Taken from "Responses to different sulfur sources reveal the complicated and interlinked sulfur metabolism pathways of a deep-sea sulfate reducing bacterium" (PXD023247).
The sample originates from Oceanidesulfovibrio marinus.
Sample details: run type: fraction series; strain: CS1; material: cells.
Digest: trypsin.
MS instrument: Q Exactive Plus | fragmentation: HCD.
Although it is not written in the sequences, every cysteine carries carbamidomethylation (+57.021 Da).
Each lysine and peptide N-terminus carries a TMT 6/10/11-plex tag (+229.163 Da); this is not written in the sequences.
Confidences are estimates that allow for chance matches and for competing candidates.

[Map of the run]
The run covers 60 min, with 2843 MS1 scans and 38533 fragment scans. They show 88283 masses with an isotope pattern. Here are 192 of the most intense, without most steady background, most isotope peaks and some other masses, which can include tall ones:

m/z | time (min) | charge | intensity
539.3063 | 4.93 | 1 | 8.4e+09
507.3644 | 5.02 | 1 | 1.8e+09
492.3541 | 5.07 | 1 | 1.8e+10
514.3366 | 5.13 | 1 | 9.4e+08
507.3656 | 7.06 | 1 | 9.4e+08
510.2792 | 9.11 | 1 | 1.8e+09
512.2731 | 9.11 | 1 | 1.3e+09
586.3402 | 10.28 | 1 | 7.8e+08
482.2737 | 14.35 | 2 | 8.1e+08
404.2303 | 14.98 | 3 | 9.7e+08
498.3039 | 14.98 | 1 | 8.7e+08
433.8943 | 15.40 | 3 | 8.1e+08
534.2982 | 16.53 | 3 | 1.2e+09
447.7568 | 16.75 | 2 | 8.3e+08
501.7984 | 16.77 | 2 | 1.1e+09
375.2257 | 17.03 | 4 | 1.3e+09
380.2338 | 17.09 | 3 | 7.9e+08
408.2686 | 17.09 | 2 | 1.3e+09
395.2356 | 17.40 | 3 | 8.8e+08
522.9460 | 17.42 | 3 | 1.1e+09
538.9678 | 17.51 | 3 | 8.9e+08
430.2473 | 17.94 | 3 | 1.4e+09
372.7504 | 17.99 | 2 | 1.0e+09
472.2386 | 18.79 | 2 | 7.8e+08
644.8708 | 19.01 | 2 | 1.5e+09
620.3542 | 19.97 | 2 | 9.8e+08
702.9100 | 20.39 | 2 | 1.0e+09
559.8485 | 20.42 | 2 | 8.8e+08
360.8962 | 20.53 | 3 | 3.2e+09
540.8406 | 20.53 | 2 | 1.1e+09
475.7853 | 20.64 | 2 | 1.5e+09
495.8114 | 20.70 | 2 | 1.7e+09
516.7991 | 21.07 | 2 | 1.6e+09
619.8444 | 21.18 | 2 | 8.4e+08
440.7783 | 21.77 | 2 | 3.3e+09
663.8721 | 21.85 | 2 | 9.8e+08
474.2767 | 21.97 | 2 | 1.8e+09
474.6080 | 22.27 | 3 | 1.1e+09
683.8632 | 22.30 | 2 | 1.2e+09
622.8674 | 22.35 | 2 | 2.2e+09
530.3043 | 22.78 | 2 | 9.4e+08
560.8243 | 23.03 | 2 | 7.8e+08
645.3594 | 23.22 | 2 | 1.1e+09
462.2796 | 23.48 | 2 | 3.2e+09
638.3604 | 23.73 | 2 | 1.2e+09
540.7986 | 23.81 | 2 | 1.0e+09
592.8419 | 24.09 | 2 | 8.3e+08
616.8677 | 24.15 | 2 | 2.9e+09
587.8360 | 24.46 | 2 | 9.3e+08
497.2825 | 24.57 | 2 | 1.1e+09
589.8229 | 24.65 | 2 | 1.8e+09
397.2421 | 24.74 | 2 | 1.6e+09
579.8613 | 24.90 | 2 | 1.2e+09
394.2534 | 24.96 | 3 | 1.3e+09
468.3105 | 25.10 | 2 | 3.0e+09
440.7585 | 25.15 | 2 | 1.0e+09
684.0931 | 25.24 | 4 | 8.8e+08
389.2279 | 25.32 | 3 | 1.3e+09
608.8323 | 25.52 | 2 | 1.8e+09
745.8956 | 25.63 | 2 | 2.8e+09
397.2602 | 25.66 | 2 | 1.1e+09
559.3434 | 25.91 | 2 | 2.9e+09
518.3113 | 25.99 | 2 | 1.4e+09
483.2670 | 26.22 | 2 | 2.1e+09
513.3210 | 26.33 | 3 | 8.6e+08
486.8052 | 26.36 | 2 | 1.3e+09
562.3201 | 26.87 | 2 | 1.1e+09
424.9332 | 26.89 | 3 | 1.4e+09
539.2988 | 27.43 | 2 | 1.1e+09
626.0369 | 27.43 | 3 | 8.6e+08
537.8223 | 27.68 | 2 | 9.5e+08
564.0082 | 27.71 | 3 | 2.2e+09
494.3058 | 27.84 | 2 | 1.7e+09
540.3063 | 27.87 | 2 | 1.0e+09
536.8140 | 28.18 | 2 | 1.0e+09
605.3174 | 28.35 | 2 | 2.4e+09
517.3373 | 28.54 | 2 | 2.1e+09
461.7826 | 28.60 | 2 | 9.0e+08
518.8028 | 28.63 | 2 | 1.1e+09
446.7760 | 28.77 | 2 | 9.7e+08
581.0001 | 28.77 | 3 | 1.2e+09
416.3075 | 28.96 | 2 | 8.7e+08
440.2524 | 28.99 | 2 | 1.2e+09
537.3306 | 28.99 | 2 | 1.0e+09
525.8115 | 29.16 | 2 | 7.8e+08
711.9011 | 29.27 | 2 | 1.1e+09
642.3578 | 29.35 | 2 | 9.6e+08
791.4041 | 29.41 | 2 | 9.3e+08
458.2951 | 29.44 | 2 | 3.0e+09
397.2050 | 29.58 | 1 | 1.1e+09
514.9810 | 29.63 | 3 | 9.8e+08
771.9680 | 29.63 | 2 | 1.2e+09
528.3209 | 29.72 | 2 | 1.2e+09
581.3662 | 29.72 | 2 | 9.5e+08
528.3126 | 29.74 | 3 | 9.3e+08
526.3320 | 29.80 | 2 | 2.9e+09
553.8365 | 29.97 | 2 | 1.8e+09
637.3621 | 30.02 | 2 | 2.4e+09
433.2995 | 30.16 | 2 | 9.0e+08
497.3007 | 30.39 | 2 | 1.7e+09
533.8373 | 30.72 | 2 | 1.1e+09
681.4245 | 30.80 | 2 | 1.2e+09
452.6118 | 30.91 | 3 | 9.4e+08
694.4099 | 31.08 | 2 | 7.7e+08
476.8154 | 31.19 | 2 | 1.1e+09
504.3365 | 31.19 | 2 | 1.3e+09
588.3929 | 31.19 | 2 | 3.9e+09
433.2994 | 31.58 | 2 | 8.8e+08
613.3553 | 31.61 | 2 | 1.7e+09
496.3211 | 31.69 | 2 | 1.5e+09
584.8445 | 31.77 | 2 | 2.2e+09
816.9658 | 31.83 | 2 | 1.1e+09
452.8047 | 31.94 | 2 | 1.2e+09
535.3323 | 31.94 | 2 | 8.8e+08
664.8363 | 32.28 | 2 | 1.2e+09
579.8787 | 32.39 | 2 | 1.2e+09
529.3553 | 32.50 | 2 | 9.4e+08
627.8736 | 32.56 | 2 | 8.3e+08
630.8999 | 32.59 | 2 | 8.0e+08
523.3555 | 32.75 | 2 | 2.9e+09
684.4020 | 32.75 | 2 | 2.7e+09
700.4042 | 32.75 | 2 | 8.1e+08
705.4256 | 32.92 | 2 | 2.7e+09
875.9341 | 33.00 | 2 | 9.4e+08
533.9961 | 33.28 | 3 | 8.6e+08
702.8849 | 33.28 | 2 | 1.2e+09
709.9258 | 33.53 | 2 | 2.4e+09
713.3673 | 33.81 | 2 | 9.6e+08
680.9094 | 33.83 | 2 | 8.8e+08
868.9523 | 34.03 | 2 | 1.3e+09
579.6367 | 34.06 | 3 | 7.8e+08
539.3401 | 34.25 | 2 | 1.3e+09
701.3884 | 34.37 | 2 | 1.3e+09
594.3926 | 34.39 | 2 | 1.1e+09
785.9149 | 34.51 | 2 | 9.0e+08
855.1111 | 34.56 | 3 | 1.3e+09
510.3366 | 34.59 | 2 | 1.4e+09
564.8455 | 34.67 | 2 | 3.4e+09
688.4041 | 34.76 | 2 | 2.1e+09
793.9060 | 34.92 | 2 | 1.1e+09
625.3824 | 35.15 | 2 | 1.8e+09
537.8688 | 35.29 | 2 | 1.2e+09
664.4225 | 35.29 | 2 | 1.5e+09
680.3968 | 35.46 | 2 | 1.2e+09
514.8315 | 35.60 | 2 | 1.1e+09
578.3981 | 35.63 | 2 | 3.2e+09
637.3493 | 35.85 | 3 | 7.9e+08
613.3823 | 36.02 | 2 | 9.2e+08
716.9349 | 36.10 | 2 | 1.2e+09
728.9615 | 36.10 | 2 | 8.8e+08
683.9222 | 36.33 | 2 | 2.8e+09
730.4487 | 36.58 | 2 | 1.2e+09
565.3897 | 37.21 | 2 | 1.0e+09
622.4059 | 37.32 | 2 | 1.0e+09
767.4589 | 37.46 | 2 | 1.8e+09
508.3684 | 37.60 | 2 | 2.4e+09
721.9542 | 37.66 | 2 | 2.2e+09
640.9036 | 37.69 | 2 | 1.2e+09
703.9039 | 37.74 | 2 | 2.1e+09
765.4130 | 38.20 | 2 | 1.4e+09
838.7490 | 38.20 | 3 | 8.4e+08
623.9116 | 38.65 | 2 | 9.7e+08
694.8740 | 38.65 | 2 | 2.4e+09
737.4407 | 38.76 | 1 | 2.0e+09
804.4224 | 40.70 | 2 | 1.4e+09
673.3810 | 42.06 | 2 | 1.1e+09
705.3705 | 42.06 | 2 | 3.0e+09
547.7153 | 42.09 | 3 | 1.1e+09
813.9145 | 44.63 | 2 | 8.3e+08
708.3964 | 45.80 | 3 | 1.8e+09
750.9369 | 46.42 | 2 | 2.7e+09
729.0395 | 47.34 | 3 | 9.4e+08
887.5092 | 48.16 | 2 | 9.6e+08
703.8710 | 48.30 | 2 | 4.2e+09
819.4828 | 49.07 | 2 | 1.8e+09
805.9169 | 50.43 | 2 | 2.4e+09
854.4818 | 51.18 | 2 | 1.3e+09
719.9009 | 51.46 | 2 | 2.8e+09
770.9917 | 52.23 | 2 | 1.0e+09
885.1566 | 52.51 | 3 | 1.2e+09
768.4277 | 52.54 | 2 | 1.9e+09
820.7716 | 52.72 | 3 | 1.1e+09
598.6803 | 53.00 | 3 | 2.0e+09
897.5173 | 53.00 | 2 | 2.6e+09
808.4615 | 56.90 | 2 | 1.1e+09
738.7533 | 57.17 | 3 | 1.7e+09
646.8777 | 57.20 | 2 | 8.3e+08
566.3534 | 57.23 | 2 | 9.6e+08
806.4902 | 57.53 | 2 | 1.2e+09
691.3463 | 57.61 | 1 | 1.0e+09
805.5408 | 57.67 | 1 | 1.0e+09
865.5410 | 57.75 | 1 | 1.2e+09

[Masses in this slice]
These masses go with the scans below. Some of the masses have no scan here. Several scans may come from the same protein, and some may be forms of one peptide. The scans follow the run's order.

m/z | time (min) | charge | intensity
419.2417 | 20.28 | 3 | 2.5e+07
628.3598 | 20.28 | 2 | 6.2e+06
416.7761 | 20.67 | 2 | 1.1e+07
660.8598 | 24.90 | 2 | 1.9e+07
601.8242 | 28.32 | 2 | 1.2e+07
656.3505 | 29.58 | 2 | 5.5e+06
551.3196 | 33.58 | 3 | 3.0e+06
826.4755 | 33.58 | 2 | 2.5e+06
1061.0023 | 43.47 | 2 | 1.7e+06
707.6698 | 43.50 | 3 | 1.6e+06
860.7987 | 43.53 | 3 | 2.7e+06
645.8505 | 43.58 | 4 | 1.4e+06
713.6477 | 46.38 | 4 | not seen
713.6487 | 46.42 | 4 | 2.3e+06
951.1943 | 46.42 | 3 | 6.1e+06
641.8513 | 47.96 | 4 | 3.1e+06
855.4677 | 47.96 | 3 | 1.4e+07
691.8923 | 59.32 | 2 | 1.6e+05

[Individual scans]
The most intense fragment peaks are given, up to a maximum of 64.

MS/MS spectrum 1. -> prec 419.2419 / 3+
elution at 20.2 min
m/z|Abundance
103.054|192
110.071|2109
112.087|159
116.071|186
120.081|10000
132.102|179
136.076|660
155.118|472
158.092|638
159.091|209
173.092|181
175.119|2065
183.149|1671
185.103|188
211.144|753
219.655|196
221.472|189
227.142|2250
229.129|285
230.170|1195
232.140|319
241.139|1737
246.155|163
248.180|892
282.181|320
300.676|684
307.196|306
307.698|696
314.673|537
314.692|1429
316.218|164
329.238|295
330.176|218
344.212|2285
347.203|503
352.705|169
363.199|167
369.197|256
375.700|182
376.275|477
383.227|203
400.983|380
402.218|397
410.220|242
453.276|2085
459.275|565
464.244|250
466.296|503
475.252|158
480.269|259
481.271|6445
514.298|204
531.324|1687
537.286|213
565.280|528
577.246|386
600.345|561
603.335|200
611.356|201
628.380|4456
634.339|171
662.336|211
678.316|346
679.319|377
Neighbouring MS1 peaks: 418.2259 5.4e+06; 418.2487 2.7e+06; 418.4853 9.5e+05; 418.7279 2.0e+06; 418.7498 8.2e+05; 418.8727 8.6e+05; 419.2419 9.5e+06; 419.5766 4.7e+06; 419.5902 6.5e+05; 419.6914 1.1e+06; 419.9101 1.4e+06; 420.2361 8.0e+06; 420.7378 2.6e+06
Hits:
- NHFPLATAR - 0.99
Source protein: Chromosomal replication initiator protein DnaA (E8L03_14455, A0ABX6NHH5)
Fragment ions:
175.119 → y1
246.155 → y2
347.203 → y3
531.324 → y5
628.380 → y6
314.692 → y6^2+
344.212 → b1
481.271 → b2
241.139 → b2^2+
314.673 → b3^2+
363.199 → b4^2+
158.092 → y1-NH3
229.129 → y2-NH3
330.176 → y3-NH3
514.298 → y5-NH3
611.356 → y6-NH3
464.244 → b2-NH3
316.218 → a1
453.276 → a2
600.345 → a3
173.092 → int. AT
183.149 → int. PL-CO
211.144 → int. PL
282.181 → int. PLA
383.227 → int. PLAT
110.071 → imm. H
112.087 → imm. R-NH3
120.081 → imm. F
230.170 → tag ion

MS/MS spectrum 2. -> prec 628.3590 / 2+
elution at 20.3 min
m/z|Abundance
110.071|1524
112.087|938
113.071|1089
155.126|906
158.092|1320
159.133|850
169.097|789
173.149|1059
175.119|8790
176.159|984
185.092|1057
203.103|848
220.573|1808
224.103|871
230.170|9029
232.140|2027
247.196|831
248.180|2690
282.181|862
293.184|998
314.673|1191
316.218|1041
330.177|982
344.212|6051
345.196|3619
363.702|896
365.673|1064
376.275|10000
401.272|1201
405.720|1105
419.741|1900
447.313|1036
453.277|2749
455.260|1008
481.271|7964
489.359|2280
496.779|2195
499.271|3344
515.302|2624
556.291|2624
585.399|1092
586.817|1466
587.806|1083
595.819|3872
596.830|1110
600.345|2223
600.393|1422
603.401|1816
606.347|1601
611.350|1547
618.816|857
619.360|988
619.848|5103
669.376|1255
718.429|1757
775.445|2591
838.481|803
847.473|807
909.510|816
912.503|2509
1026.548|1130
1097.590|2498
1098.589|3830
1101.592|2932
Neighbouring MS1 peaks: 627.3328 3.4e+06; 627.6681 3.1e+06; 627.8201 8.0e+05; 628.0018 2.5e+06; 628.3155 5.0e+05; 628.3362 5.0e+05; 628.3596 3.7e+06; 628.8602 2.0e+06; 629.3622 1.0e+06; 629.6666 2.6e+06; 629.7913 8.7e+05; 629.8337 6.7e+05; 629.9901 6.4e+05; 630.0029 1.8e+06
Same neutral mass as scan 1, at another charge and at about the same time. The peaks in common include scan 1's b1, b2 and y1.
Hits:
- NHFPLATAR - 0.98
Source protein: Chromosomal replication initiator protein DnaA (E8L03_14455, A0ABX6NHH5)
Fragment ions:
175.119 → y1
775.445 → y7
912.503 → y8
344.212 → b1
481.271 → b2
838.481 → b5
419.741 → b5^2+
909.510 → b6
455.260 → b6^2+
158.092 → y1-NH3
330.177 → y3-NH3
611.350 → y6-NH3
496.779 → b7-H2O^2+
316.218 → a1
453.277 → a2
600.345 → a3
619.848 → precursor-NH3^2+
282.181 → int. PLA
110.071 → imm. H
112.087 → imm. R-NH3
230.170 → tag ion

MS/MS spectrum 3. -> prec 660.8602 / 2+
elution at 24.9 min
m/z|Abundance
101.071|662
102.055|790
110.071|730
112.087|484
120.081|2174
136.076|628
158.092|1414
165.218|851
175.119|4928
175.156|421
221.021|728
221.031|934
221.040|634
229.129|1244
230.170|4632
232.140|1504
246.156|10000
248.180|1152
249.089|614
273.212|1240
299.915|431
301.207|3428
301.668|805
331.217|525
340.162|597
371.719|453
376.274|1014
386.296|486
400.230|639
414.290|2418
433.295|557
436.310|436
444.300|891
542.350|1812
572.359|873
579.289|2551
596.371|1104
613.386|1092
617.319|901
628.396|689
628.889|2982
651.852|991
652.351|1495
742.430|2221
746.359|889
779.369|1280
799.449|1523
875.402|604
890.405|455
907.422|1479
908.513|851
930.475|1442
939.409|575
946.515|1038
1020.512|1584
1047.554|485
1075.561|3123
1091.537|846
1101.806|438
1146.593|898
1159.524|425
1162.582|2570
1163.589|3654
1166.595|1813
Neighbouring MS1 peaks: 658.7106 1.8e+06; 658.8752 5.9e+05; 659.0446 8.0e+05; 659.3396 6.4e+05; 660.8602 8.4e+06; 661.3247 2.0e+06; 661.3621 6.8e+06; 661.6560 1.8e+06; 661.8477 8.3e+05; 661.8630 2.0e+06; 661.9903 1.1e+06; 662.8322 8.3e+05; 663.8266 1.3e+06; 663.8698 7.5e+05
Hits:
- AIQAEGFEAR - 0.99
Source protein: Glycosyltransferase family 1 protein (E8L03_00635, A0ABX6NCI2)
Fragment ions:
175.119 → y1
246.156 → y2
579.289 → y5
779.369 → y7
907.422 → y8
1020.512 → y9
301.207 → b1
414.290 → b2
542.350 → b3
613.386 → b4
742.430 → b5
799.449 → b6
946.515 → b7
1075.561 → b8
1146.593 → b9
158.092 → y1-NH3
229.129 → y2-NH3
890.405 → y8-NH3
273.212 → a1
386.296 → a2
651.852 → precursor-H2O^2+
652.351 → precursor-NH3^2+
101.071 → imm. Q
102.055 → imm. E
112.087 → imm. R-NH3
120.081 → imm. F
230.170 → tag ion

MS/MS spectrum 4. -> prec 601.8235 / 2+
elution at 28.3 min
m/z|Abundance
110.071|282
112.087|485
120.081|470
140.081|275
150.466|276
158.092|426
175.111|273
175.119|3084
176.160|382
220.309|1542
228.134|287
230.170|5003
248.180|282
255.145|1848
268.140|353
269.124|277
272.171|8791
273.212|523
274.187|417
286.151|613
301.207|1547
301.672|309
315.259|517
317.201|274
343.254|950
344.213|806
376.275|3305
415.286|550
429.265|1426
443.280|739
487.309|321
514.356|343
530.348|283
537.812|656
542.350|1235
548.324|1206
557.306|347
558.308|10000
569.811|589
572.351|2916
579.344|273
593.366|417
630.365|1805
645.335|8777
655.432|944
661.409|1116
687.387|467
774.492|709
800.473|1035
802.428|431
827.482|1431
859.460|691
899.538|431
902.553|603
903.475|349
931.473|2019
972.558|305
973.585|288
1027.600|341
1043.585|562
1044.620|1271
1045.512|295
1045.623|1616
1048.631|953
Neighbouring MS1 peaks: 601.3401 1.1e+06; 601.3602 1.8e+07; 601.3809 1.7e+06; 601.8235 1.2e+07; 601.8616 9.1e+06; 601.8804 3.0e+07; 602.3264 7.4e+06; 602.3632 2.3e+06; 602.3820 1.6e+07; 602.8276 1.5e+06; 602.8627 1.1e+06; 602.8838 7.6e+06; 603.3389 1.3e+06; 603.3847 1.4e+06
Hits:
- NVDPFEPR - 0.85
Source protein: CocE/NonD family hydrolase (E8L03_08330, A0ABX6NFD2)
Fragment ions:
175.119 → y1
272.171 → y2
645.335 → y5
344.213 → b1
443.280 → b2
558.308 → b3
802.428 → b5
931.473 → b6
158.092 → y1-NH3
255.145 → y2-NH3
415.286 → a2
903.475 → a6
112.087 → imm. R-NH3
120.081 → imm. F
230.170 → tag ion
Probably co-isolated: AQILGDK (2+), giving y1 376.275, b2 429.265, b3 542.350, y3 548.324, b4 655.432, y4 661.409, y5 774.492, b6 827.482, y6 902.553

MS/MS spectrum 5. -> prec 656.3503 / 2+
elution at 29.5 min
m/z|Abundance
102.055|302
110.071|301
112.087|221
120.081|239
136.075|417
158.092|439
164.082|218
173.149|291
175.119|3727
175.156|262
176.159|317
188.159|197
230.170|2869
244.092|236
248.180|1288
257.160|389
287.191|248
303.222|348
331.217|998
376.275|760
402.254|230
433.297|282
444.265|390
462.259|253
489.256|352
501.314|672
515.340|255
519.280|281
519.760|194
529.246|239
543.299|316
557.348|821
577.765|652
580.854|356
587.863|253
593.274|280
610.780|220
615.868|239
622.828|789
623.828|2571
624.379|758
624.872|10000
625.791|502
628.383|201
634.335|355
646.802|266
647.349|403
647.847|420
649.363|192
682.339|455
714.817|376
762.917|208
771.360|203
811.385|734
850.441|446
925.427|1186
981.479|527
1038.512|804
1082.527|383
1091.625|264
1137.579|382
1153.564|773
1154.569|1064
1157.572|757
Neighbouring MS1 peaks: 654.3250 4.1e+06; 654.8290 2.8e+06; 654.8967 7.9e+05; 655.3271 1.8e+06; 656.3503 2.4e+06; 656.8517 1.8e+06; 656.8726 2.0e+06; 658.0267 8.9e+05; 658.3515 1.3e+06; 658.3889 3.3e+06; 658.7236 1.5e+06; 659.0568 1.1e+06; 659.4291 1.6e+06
Hits:
- TMGYENLVR - 0.99
Source protein: ABC transporter substrate-binding protein (E8L03_00480, A0ABX6NA68)
Fragment ions:
175.119 → y1
501.314 → y4
850.441 → y7
981.479 → y8
331.217 → b1
462.259 → b2
519.280 → b3
682.339 → b4
811.385 → b5
925.427 → b6
1038.512 → b7
1137.579 → b8
158.092 → y1-NH3
257.160 → y2-NH3
303.222 → a1
647.349 → precursor-H2O^2+
102.055 → imm. E
112.087 → imm. R-NH3
136.075 → imm. Y
230.170 → tag ion
647.847 → precursor-H2O^2+ isotope

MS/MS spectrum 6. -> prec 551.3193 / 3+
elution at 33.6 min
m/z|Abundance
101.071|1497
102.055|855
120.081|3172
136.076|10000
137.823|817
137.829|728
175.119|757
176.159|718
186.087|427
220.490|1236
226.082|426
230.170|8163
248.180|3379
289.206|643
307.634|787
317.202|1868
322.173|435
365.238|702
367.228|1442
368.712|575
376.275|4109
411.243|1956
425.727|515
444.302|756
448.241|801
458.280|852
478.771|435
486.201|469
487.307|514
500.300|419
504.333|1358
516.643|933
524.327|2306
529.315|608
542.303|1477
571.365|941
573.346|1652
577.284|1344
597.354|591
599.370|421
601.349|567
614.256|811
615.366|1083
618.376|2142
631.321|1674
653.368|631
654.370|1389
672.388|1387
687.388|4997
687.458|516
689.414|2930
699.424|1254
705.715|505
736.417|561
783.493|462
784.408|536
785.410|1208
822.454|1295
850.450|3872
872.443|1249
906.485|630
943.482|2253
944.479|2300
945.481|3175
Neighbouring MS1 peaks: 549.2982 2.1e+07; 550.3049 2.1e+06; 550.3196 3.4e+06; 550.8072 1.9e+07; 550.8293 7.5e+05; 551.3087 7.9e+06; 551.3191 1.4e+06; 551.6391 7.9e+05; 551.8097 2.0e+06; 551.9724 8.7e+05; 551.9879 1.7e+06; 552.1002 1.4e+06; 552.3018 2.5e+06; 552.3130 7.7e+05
Hits:
- TLENYIANQK - 0.99
Source protein: Chromosomal replication initiator protein DnaA (E8L03_14455, A0ABX6NHH5)
Fragment ions:
376.275 → y1
504.333 → y2
618.376 → y3
689.414 → y4
444.302 → b2
573.346 → b3
687.388 → b4
850.450 → b5
487.307 → y2-NH3
601.349 → y3-NH3
672.388 → y4-NH3
822.454 → a5
101.071 → imm. Q
102.055 → imm. E
136.076 → imm. Y
230.170 → tag ion

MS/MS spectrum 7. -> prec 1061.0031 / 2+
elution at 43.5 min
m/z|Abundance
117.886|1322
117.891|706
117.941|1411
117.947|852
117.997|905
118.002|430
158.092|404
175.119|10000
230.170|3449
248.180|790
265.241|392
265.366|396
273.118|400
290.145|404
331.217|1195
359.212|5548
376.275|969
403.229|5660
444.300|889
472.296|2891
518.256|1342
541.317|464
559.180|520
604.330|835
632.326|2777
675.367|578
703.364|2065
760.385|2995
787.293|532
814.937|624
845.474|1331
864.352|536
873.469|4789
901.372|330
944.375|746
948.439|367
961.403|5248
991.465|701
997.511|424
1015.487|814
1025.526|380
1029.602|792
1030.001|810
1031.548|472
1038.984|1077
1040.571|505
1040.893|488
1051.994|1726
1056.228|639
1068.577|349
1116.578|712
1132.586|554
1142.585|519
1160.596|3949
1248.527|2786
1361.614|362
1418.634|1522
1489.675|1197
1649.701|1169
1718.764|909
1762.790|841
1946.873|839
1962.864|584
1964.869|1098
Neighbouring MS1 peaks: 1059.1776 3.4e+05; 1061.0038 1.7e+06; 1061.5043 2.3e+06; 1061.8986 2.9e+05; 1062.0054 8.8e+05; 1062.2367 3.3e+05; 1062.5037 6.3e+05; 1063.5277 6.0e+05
Hits:
- ELCAGIWTPGCEDLDR - 0.99
Source protein: Metallophosphoesterase (E8L03_10160, A0ABX6NGC9)
Fragment ions:
175.119 → y1
290.145 → y2
403.229 → y3
518.256 → y4
864.352 → y7
961.403 → y8
1248.527 → y10
1361.614 → y11
1418.634 → y12
1489.675 → y13
1649.701 → y14
1762.790 → y15
359.212 → b1
472.296 → b2
632.326 → b3
703.364 → b4
760.385 → b5
873.469 → b6
1160.596 → b8
1718.764 → b13
1946.873 → b15
158.092 → y1-NH3
273.118 → y2-NH3
944.375 → y8-NH3
1142.585 → b8-H2O
331.217 → a1
444.300 → a2
604.330 → a3
675.367 → a4
845.474 → a6
1051.994 → precursor-H2O^2+
559.180 → int. PGCED
230.170 → tag ion

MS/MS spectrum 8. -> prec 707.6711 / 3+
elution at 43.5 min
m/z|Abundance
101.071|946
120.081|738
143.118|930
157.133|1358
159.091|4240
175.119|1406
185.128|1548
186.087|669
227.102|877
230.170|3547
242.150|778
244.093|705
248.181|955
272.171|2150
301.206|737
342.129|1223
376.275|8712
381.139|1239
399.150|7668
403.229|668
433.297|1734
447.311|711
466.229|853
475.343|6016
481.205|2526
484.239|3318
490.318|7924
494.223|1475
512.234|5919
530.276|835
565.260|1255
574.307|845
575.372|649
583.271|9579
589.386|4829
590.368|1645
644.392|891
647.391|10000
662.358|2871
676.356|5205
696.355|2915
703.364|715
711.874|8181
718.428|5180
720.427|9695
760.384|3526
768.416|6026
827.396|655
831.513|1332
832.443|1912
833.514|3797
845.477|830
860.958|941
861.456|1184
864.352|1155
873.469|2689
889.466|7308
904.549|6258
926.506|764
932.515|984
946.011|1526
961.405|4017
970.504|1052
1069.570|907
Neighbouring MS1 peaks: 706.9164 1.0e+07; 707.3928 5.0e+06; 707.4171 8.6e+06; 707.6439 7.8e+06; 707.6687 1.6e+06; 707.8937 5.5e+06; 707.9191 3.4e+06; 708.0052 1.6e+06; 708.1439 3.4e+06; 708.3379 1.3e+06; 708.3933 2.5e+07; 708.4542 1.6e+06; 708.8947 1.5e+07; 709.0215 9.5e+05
The same neutral mass as scan 7, at another charge and at about the same time. The peaks in common include scan 7's b4, b5, b6, y1, y3, y7 and y8.
Hits:
- ELCAGIWTPGCEDLDR - 0.90
Source protein: Metallophosphoesterase (E8L03_10160, A0ABX6NGC9)
Fragment ions:
175.119 → y1
403.229 → y3
864.352 → y7
961.405 → y8
481.205 → y8^2+
703.364 → b4
760.384 → b5
873.469 → b6
845.477 → a6
159.091 → imm. W
230.170 → tag ion

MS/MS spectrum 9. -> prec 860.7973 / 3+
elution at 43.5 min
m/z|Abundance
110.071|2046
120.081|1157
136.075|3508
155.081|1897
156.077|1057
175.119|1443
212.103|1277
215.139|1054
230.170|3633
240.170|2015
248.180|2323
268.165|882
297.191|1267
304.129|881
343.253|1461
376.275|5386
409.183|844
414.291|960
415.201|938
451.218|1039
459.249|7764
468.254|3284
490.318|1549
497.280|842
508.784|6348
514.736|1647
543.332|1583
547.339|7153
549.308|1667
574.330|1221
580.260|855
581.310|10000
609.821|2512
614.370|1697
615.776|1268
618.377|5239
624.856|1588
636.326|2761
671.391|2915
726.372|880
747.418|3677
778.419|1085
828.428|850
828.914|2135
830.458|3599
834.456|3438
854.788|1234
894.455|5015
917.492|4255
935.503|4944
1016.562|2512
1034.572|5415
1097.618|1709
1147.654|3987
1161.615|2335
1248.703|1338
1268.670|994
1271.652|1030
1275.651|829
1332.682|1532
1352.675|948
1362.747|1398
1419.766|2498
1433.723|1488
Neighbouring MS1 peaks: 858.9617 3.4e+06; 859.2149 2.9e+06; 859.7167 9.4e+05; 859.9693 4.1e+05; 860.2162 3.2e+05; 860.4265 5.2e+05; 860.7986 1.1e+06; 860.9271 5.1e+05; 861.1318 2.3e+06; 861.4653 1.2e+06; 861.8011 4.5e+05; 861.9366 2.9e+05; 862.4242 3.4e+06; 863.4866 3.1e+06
Hits:
- LAEAGYTVITGGGPGIM(ox)EAGNK - 0.99
Source protein: Cytokinin riboside 5'-monophosphate phosphoribohydrolase (DQK91_08180, A0A6P1ZHA0)
Fragment ions:
376.275 → y1
490.318 → y2
547.339 → y3
618.377 → y4
747.418 → y5
894.455 → y6
1161.615 → y9
581.310 → y9^2+
609.821 → y10^2+
1275.651 → y11
1332.682 → y12
1433.723 → y13
343.253 → b1
414.291 → b2
543.332 → b3
614.370 → b4
671.391 → b5
834.456 → b6
935.503 → b7
1034.572 → b8
1147.654 → b9
1248.703 → b10
1362.747 → b12
1419.766 → b13
830.458 → y6-CH4SO
1097.618 → y9-CH4SO
549.308 → y9-CH4SO^2+
1268.670 → y12-CH4SO
917.492 → b7-H2O
1016.562 → b8-H2O
854.788 → precursor-H2O^3+
155.081 → int. GP
212.103 → int. GGP
215.139 → int. IT
268.165 → int. PGI
415.201 → int. PGIM(ox)
136.075 → imm. Y
230.170 → tag ion

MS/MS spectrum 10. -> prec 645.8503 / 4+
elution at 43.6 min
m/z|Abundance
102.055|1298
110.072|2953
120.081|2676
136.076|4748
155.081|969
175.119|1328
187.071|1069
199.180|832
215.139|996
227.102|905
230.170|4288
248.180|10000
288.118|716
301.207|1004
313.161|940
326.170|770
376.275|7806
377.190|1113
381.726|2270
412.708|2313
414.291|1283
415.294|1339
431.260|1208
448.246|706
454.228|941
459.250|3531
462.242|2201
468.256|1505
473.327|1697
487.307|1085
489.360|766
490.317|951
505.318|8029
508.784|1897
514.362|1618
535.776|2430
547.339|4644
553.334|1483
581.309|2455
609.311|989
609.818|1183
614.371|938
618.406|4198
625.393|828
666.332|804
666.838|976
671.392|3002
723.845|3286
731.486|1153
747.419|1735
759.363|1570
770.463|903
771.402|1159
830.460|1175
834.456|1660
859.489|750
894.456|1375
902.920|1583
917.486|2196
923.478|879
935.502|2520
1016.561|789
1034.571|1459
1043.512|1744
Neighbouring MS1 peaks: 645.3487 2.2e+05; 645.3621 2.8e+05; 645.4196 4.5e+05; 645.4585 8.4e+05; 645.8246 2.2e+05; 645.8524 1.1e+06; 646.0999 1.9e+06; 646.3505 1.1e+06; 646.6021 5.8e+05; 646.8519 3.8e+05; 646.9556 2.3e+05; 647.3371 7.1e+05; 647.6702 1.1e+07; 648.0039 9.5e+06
The same neutral mass as scan 9, in a different charge state and at about the same time. Shared peaks include scan 9's b8, y1, y2, y3, y5, y6, y9^2+ and y10^2+.
Hits:
- LAEAGYTVITGGGPGIM(ox)EAGNK - 0.99
Source protein: Cytokinin riboside 5'-monophosphate phosphoribohydrolase (DQK91_08180, A0A6P1ZHA0)
Fragment ions:
376.275 → y1
490.317 → y2
547.339 → y3
747.419 → y5
894.456 → y6
581.309 → y9^2+
609.818 → y10^2+
666.838 → y12^2+
414.291 → b2
614.371 → b4
671.392 → b5
834.456 → b6
935.502 → b7
1034.571 → b8
830.460 → y6-CH4SO
917.486 → b7-H2O
1016.561 → b8-H2O
102.055 → imm. E
136.076 → imm. Y
230.170 → tag ion

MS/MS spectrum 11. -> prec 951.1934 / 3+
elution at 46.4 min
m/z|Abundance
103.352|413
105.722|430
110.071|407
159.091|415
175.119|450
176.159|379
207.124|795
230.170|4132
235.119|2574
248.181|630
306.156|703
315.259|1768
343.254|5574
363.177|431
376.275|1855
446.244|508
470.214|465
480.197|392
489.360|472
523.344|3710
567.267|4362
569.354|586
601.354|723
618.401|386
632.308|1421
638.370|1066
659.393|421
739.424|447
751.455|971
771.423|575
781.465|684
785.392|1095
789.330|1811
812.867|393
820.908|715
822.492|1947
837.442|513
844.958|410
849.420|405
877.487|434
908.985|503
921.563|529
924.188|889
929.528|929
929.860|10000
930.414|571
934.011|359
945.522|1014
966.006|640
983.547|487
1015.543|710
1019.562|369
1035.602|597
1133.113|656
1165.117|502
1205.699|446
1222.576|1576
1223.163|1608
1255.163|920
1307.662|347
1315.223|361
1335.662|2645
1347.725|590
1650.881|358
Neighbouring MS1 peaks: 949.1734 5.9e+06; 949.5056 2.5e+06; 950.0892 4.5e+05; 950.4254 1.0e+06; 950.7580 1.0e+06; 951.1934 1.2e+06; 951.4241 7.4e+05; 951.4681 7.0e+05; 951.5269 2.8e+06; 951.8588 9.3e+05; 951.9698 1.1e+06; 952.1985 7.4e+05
Hits:
- LPM(ox)EQKPNEFQNVALDFK - 0.99
Source protein: Cytokinin riboside 5'-monophosphate phosphoribohydrolase (DQK91_08180, A0A6P1ZHA0)
Fragment ions:
376.275 → y1
523.344 → y2
638.370 → y3
751.455 → y4
822.492 → y5
921.563 → y6
1035.602 → y7
1650.881 → y12
1133.113 → y15^2+
1255.163 → y17^2+
343.254 → b1
601.354 → b6^2+
771.423 → b9^2+
844.958 → b10^2+
908.985 → b11^2+
966.006 → b12^2+
1015.543 → b13^2+
1165.117 → b16^2+
1223.163 → y17-CH4SO^2+
315.259 → a1
929.860 → precursor-CH4SO^3+
945.522 → precursor-NH3^3+
230.170 → tag ion

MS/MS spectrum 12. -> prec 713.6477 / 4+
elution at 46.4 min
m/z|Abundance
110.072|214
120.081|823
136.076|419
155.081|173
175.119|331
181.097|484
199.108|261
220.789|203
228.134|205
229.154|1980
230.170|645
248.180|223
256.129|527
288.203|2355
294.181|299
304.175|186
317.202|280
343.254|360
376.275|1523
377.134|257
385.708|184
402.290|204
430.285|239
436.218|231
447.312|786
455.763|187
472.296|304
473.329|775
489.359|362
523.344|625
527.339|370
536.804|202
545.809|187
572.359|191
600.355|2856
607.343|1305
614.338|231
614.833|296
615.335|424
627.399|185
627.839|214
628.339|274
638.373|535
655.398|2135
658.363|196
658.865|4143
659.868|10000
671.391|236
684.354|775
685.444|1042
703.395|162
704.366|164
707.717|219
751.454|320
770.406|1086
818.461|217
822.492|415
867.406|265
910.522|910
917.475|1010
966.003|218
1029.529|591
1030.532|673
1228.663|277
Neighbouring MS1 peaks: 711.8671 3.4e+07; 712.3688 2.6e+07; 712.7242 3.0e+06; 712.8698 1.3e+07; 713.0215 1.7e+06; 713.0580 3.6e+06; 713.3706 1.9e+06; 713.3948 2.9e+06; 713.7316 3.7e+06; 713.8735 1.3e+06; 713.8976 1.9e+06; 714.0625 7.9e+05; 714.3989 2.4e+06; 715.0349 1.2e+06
Same neutral mass as scan 11, at another charge and at about the same time. Recurring here: that scan's b1, b12^2+, y1, y2, y3, y4 and y5.
Hits:
- LPM(ox)EQKPNEFQNVALDFK - 0.90
Source protein: Cytokinin riboside 5'-monophosphate phosphoribohydrolase (DQK91_08180, A0A6P1ZHA0)
Fragment ions:
376.275 → y1
523.344 → y2
638.373 → y3
751.454 → y4
822.492 → y5
343.254 → b1
966.003 → b12^2+
120.081 → imm. F
230.170 → tag ion

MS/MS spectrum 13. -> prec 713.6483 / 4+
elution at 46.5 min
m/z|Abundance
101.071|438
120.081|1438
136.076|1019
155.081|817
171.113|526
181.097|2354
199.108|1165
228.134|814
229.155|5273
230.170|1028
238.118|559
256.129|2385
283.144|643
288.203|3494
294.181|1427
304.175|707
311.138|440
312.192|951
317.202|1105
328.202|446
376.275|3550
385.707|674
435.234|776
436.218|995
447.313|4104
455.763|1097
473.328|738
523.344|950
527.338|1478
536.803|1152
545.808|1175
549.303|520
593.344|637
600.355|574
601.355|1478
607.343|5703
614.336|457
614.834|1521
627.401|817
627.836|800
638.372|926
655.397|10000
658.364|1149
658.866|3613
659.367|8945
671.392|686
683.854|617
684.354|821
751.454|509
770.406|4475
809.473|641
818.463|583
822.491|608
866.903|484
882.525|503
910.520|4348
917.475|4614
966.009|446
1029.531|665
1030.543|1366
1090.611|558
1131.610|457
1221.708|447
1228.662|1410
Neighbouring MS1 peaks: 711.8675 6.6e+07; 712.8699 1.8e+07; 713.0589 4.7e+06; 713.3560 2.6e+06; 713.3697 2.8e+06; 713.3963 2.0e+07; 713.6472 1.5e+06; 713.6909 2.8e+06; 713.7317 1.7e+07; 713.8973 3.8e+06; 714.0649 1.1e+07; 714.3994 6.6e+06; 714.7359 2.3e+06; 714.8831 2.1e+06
The same precursor as scan 12 and at about the same time. Shared peaks include scan 12's b12^2+, y1, y2, y3, y4 and y5.
Hits:
- LPM(ox)EQKPNEFQNVALDFK - 0.90
Source protein: Cytokinin riboside 5'-monophosphate phosphoribohydrolase (DQK91_08180, A0A6P1ZHA0)
Fragment ions:
376.275 → y1
523.344 → y2
638.372 → y3
751.454 → y4
822.491 → y5
601.355 → b6^2+
966.009 → b12^2+
101.071 → imm. Q
120.081 → imm. F
230.170 → tag ion

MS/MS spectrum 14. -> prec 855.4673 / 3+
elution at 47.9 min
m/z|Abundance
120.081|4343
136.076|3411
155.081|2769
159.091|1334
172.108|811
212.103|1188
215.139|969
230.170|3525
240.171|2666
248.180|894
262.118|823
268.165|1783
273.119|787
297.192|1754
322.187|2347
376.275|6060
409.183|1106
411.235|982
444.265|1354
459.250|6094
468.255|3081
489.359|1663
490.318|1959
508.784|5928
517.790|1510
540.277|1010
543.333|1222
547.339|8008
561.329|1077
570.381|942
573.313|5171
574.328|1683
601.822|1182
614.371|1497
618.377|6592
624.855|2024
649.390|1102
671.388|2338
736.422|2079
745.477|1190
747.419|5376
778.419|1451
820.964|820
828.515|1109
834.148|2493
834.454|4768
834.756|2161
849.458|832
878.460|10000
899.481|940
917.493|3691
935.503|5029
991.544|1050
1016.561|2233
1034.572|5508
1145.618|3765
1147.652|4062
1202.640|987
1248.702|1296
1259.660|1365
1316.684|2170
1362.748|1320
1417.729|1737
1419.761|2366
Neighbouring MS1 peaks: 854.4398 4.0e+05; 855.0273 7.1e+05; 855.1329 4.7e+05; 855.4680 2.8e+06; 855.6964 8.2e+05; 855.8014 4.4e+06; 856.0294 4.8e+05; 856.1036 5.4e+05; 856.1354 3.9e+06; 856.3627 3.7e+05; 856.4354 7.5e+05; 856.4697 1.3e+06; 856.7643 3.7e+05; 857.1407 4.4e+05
Against scan 9, this peptide measures about 15.99 Da lighter. The peaks in common include that scan's b10, b12, b13, y1, y2, y3, y4 and y5. Moved by the same mass, divided by the ion's charge: that scan's y6 to 878.460, y9 to 1145.618, y9^2+ to 573.313, y10^2+ to 601.822, y11 to 1259.660.
Hits:
- LAEAGYTVITGGGPGIMEAGNK - 0.99
Source protein: Cytokinin riboside 5'-monophosphate phosphoribohydrolase (DQK91_08180, A0A6P1ZHA0)
Fragment ions:
376.275 → y1
490.318 → y2
547.339 → y3
618.377 → y4
747.419 → y5
878.460 → y6
991.544 → y7
1145.618 → y9
573.313 → y9^2+
1202.640 → y10
601.822 → y10^2+
1259.660 → y11
1316.684 → y12
1417.729 → y13
543.333 → b3
614.371 → b4
671.388 → b5
834.454 → b6
935.503 → b7
1034.572 → b8
1147.652 → b9
1248.702 → b10
1362.748 → b12
1419.761 → b13
917.493 → b7-H2O
1016.561 → b8-H2O
849.458 → precursor-H2O^3+
155.081 → int. GP
212.103 → int. GGP
215.139 → int. IT
268.165 → int. PGI
273.119 → int. TGGG
136.076 → imm. Y
230.170 → tag ion

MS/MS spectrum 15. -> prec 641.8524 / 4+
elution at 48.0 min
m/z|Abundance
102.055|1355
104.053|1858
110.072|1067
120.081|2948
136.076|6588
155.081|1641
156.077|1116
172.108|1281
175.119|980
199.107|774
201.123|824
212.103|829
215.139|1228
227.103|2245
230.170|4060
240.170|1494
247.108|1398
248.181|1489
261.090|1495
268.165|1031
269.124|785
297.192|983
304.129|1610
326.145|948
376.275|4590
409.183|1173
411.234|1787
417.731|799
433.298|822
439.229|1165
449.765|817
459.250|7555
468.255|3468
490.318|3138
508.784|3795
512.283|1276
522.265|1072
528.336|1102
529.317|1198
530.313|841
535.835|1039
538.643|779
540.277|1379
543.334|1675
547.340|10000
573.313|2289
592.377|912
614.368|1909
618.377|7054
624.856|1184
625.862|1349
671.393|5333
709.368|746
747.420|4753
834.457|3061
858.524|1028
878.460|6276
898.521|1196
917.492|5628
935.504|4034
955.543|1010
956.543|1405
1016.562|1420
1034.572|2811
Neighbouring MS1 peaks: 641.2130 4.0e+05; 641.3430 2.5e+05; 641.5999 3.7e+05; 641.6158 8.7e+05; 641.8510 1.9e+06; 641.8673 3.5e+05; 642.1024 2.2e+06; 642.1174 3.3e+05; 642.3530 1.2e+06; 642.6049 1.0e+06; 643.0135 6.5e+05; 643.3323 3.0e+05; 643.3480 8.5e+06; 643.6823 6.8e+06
The same neutral mass as scan 14, at another charge and at about the same time. Recurring here: that scan's b8, y1, y2, y3, y4, y5, y6 and y9^2+.
Hits:
- LAEAGYTVITGGGPGIMEAGNK - 0.99
Source protein: Cytokinin riboside 5'-monophosphate phosphoribohydrolase (DQK91_08180, A0A6P1ZHA0)
Fragment ions:
376.275 → y1
490.318 → y2
547.340 → y3
618.377 → y4
747.420 → y5
878.460 → y6
573.313 → y9^2+
709.368 → y13^2+
543.334 → b3
614.368 → b4
671.393 → b5
834.457 → b6
935.504 → b7
1034.572 → b8
530.313 → y3-NH3
917.492 → b7-H2O
1016.562 → b8-H2O
155.081 → int. GP
201.123 → int. TV
212.103 → int. GGP
215.139 → int. IT
261.090 → int. ME
268.165 → int. PGI
269.124 → int. GGGP
102.055 → imm. E
104.053 → imm. M
136.076 → imm. Y
230.170 → tag ion

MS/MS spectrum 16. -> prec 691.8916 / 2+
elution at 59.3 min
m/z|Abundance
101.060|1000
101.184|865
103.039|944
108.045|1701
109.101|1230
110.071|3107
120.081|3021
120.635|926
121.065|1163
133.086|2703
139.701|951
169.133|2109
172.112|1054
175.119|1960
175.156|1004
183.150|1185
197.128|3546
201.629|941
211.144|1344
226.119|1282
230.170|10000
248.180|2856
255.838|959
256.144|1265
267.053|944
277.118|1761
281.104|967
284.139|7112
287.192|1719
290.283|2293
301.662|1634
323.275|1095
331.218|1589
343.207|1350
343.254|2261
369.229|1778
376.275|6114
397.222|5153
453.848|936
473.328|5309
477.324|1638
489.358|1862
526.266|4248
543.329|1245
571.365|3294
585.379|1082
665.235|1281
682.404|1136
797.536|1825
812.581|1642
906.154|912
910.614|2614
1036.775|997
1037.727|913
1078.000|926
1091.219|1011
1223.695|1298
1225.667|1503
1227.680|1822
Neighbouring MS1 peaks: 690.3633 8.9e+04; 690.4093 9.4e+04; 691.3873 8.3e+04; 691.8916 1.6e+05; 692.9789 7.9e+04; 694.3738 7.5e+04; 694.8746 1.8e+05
Hits: no confident match

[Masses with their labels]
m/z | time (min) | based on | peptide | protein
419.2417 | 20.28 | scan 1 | NHFPLATAR | Chromosomal replication initiator protein DnaA (A0ABX6NHH5)
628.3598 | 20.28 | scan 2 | NHFPLATAR | Chromosomal replication initiator protein DnaA (A0ABX6NHH5)
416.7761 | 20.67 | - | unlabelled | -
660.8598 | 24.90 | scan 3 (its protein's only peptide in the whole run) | AIQAEGFEAR | Glycosyltransferase family 1 protein (A0ABX6NCI2) (rests on one peptide)
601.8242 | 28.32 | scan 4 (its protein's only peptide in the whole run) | NVDPFEPR | CocE/NonD family hydrolase (A0ABX6NFD2) (rests on one peptide)
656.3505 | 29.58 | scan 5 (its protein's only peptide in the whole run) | TMGYENLVR | ABC transporter substrate-binding protein (A0ABX6NA68) (rests on one peptide)
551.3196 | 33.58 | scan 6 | TLENYIANQK | Chromosomal replication initiator protein DnaA (A0ABX6NHH5)
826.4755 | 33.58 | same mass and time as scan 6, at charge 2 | TLENYIANQK | Chromosomal replication initiator protein DnaA (A0ABX6NHH5)
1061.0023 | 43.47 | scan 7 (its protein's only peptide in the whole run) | ELCAGIWTPGCEDLDR | Metallophosphoesterase (A0ABX6NGC9) (rests on one peptide)
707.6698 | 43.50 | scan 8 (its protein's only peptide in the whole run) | ELCAGIWTPGCEDLDR | Metallophosphoesterase (A0ABX6NGC9) (rests on one peptide)
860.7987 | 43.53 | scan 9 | LAEAGYTVITGGGPGIM(ox)EAGNK | Cytokinin riboside 5'-monophosphate phosphoribohydrolase (A0A6P1ZHA0)
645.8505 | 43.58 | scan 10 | LAEAGYTVITGGGPGIM(ox)EAGNK | Cytokinin riboside 5'-monophosphate phosphoribohydrolase (A0A6P1ZHA0)
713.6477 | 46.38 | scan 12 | LPM(ox)EQKPNEFQNVALDFK | Cytokinin riboside 5'-monophosphate phosphoribohydrolase (A0A6P1ZHA0)
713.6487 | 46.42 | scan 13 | LPM(ox)EQKPNEFQNVALDFK | Cytokinin riboside 5'-monophosphate phosphoribohydrolase (A0A6P1ZHA0)
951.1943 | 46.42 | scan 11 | LPM(ox)EQKPNEFQNVALDFK | Cytokinin riboside 5'-monophosphate phosphoribohydrolase (A0A6P1ZHA0)
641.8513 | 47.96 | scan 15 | LAEAGYTVITGGGPGIMEAGNK | Cytokinin riboside 5'-monophosphate phosphoribohydrolase (A0A6P1ZHA0)
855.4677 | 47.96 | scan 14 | LAEAGYTVITGGGPGIMEAGNK | Cytokinin riboside 5'-monophosphate phosphoribohydrolase (A0A6P1ZHA0)
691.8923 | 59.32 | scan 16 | unlabelled | -

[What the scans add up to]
- Scans 1, 2 and 6: 2 peptides of Chromosomal replication initiator protein DnaA (E8L03_14455, A0ABX6NHH5). These scans cover residues 103-121 of its 426 residues.
- Scans 9, 10, 11, 12, 13, 14 and 15: 2 peptides of Cytokinin riboside 5'-monophosphate phosphoribohydrolase (DQK91_08180, A0A6P1ZHA0). These scans cover residues 67-88 and 105-122 of its 220 residues.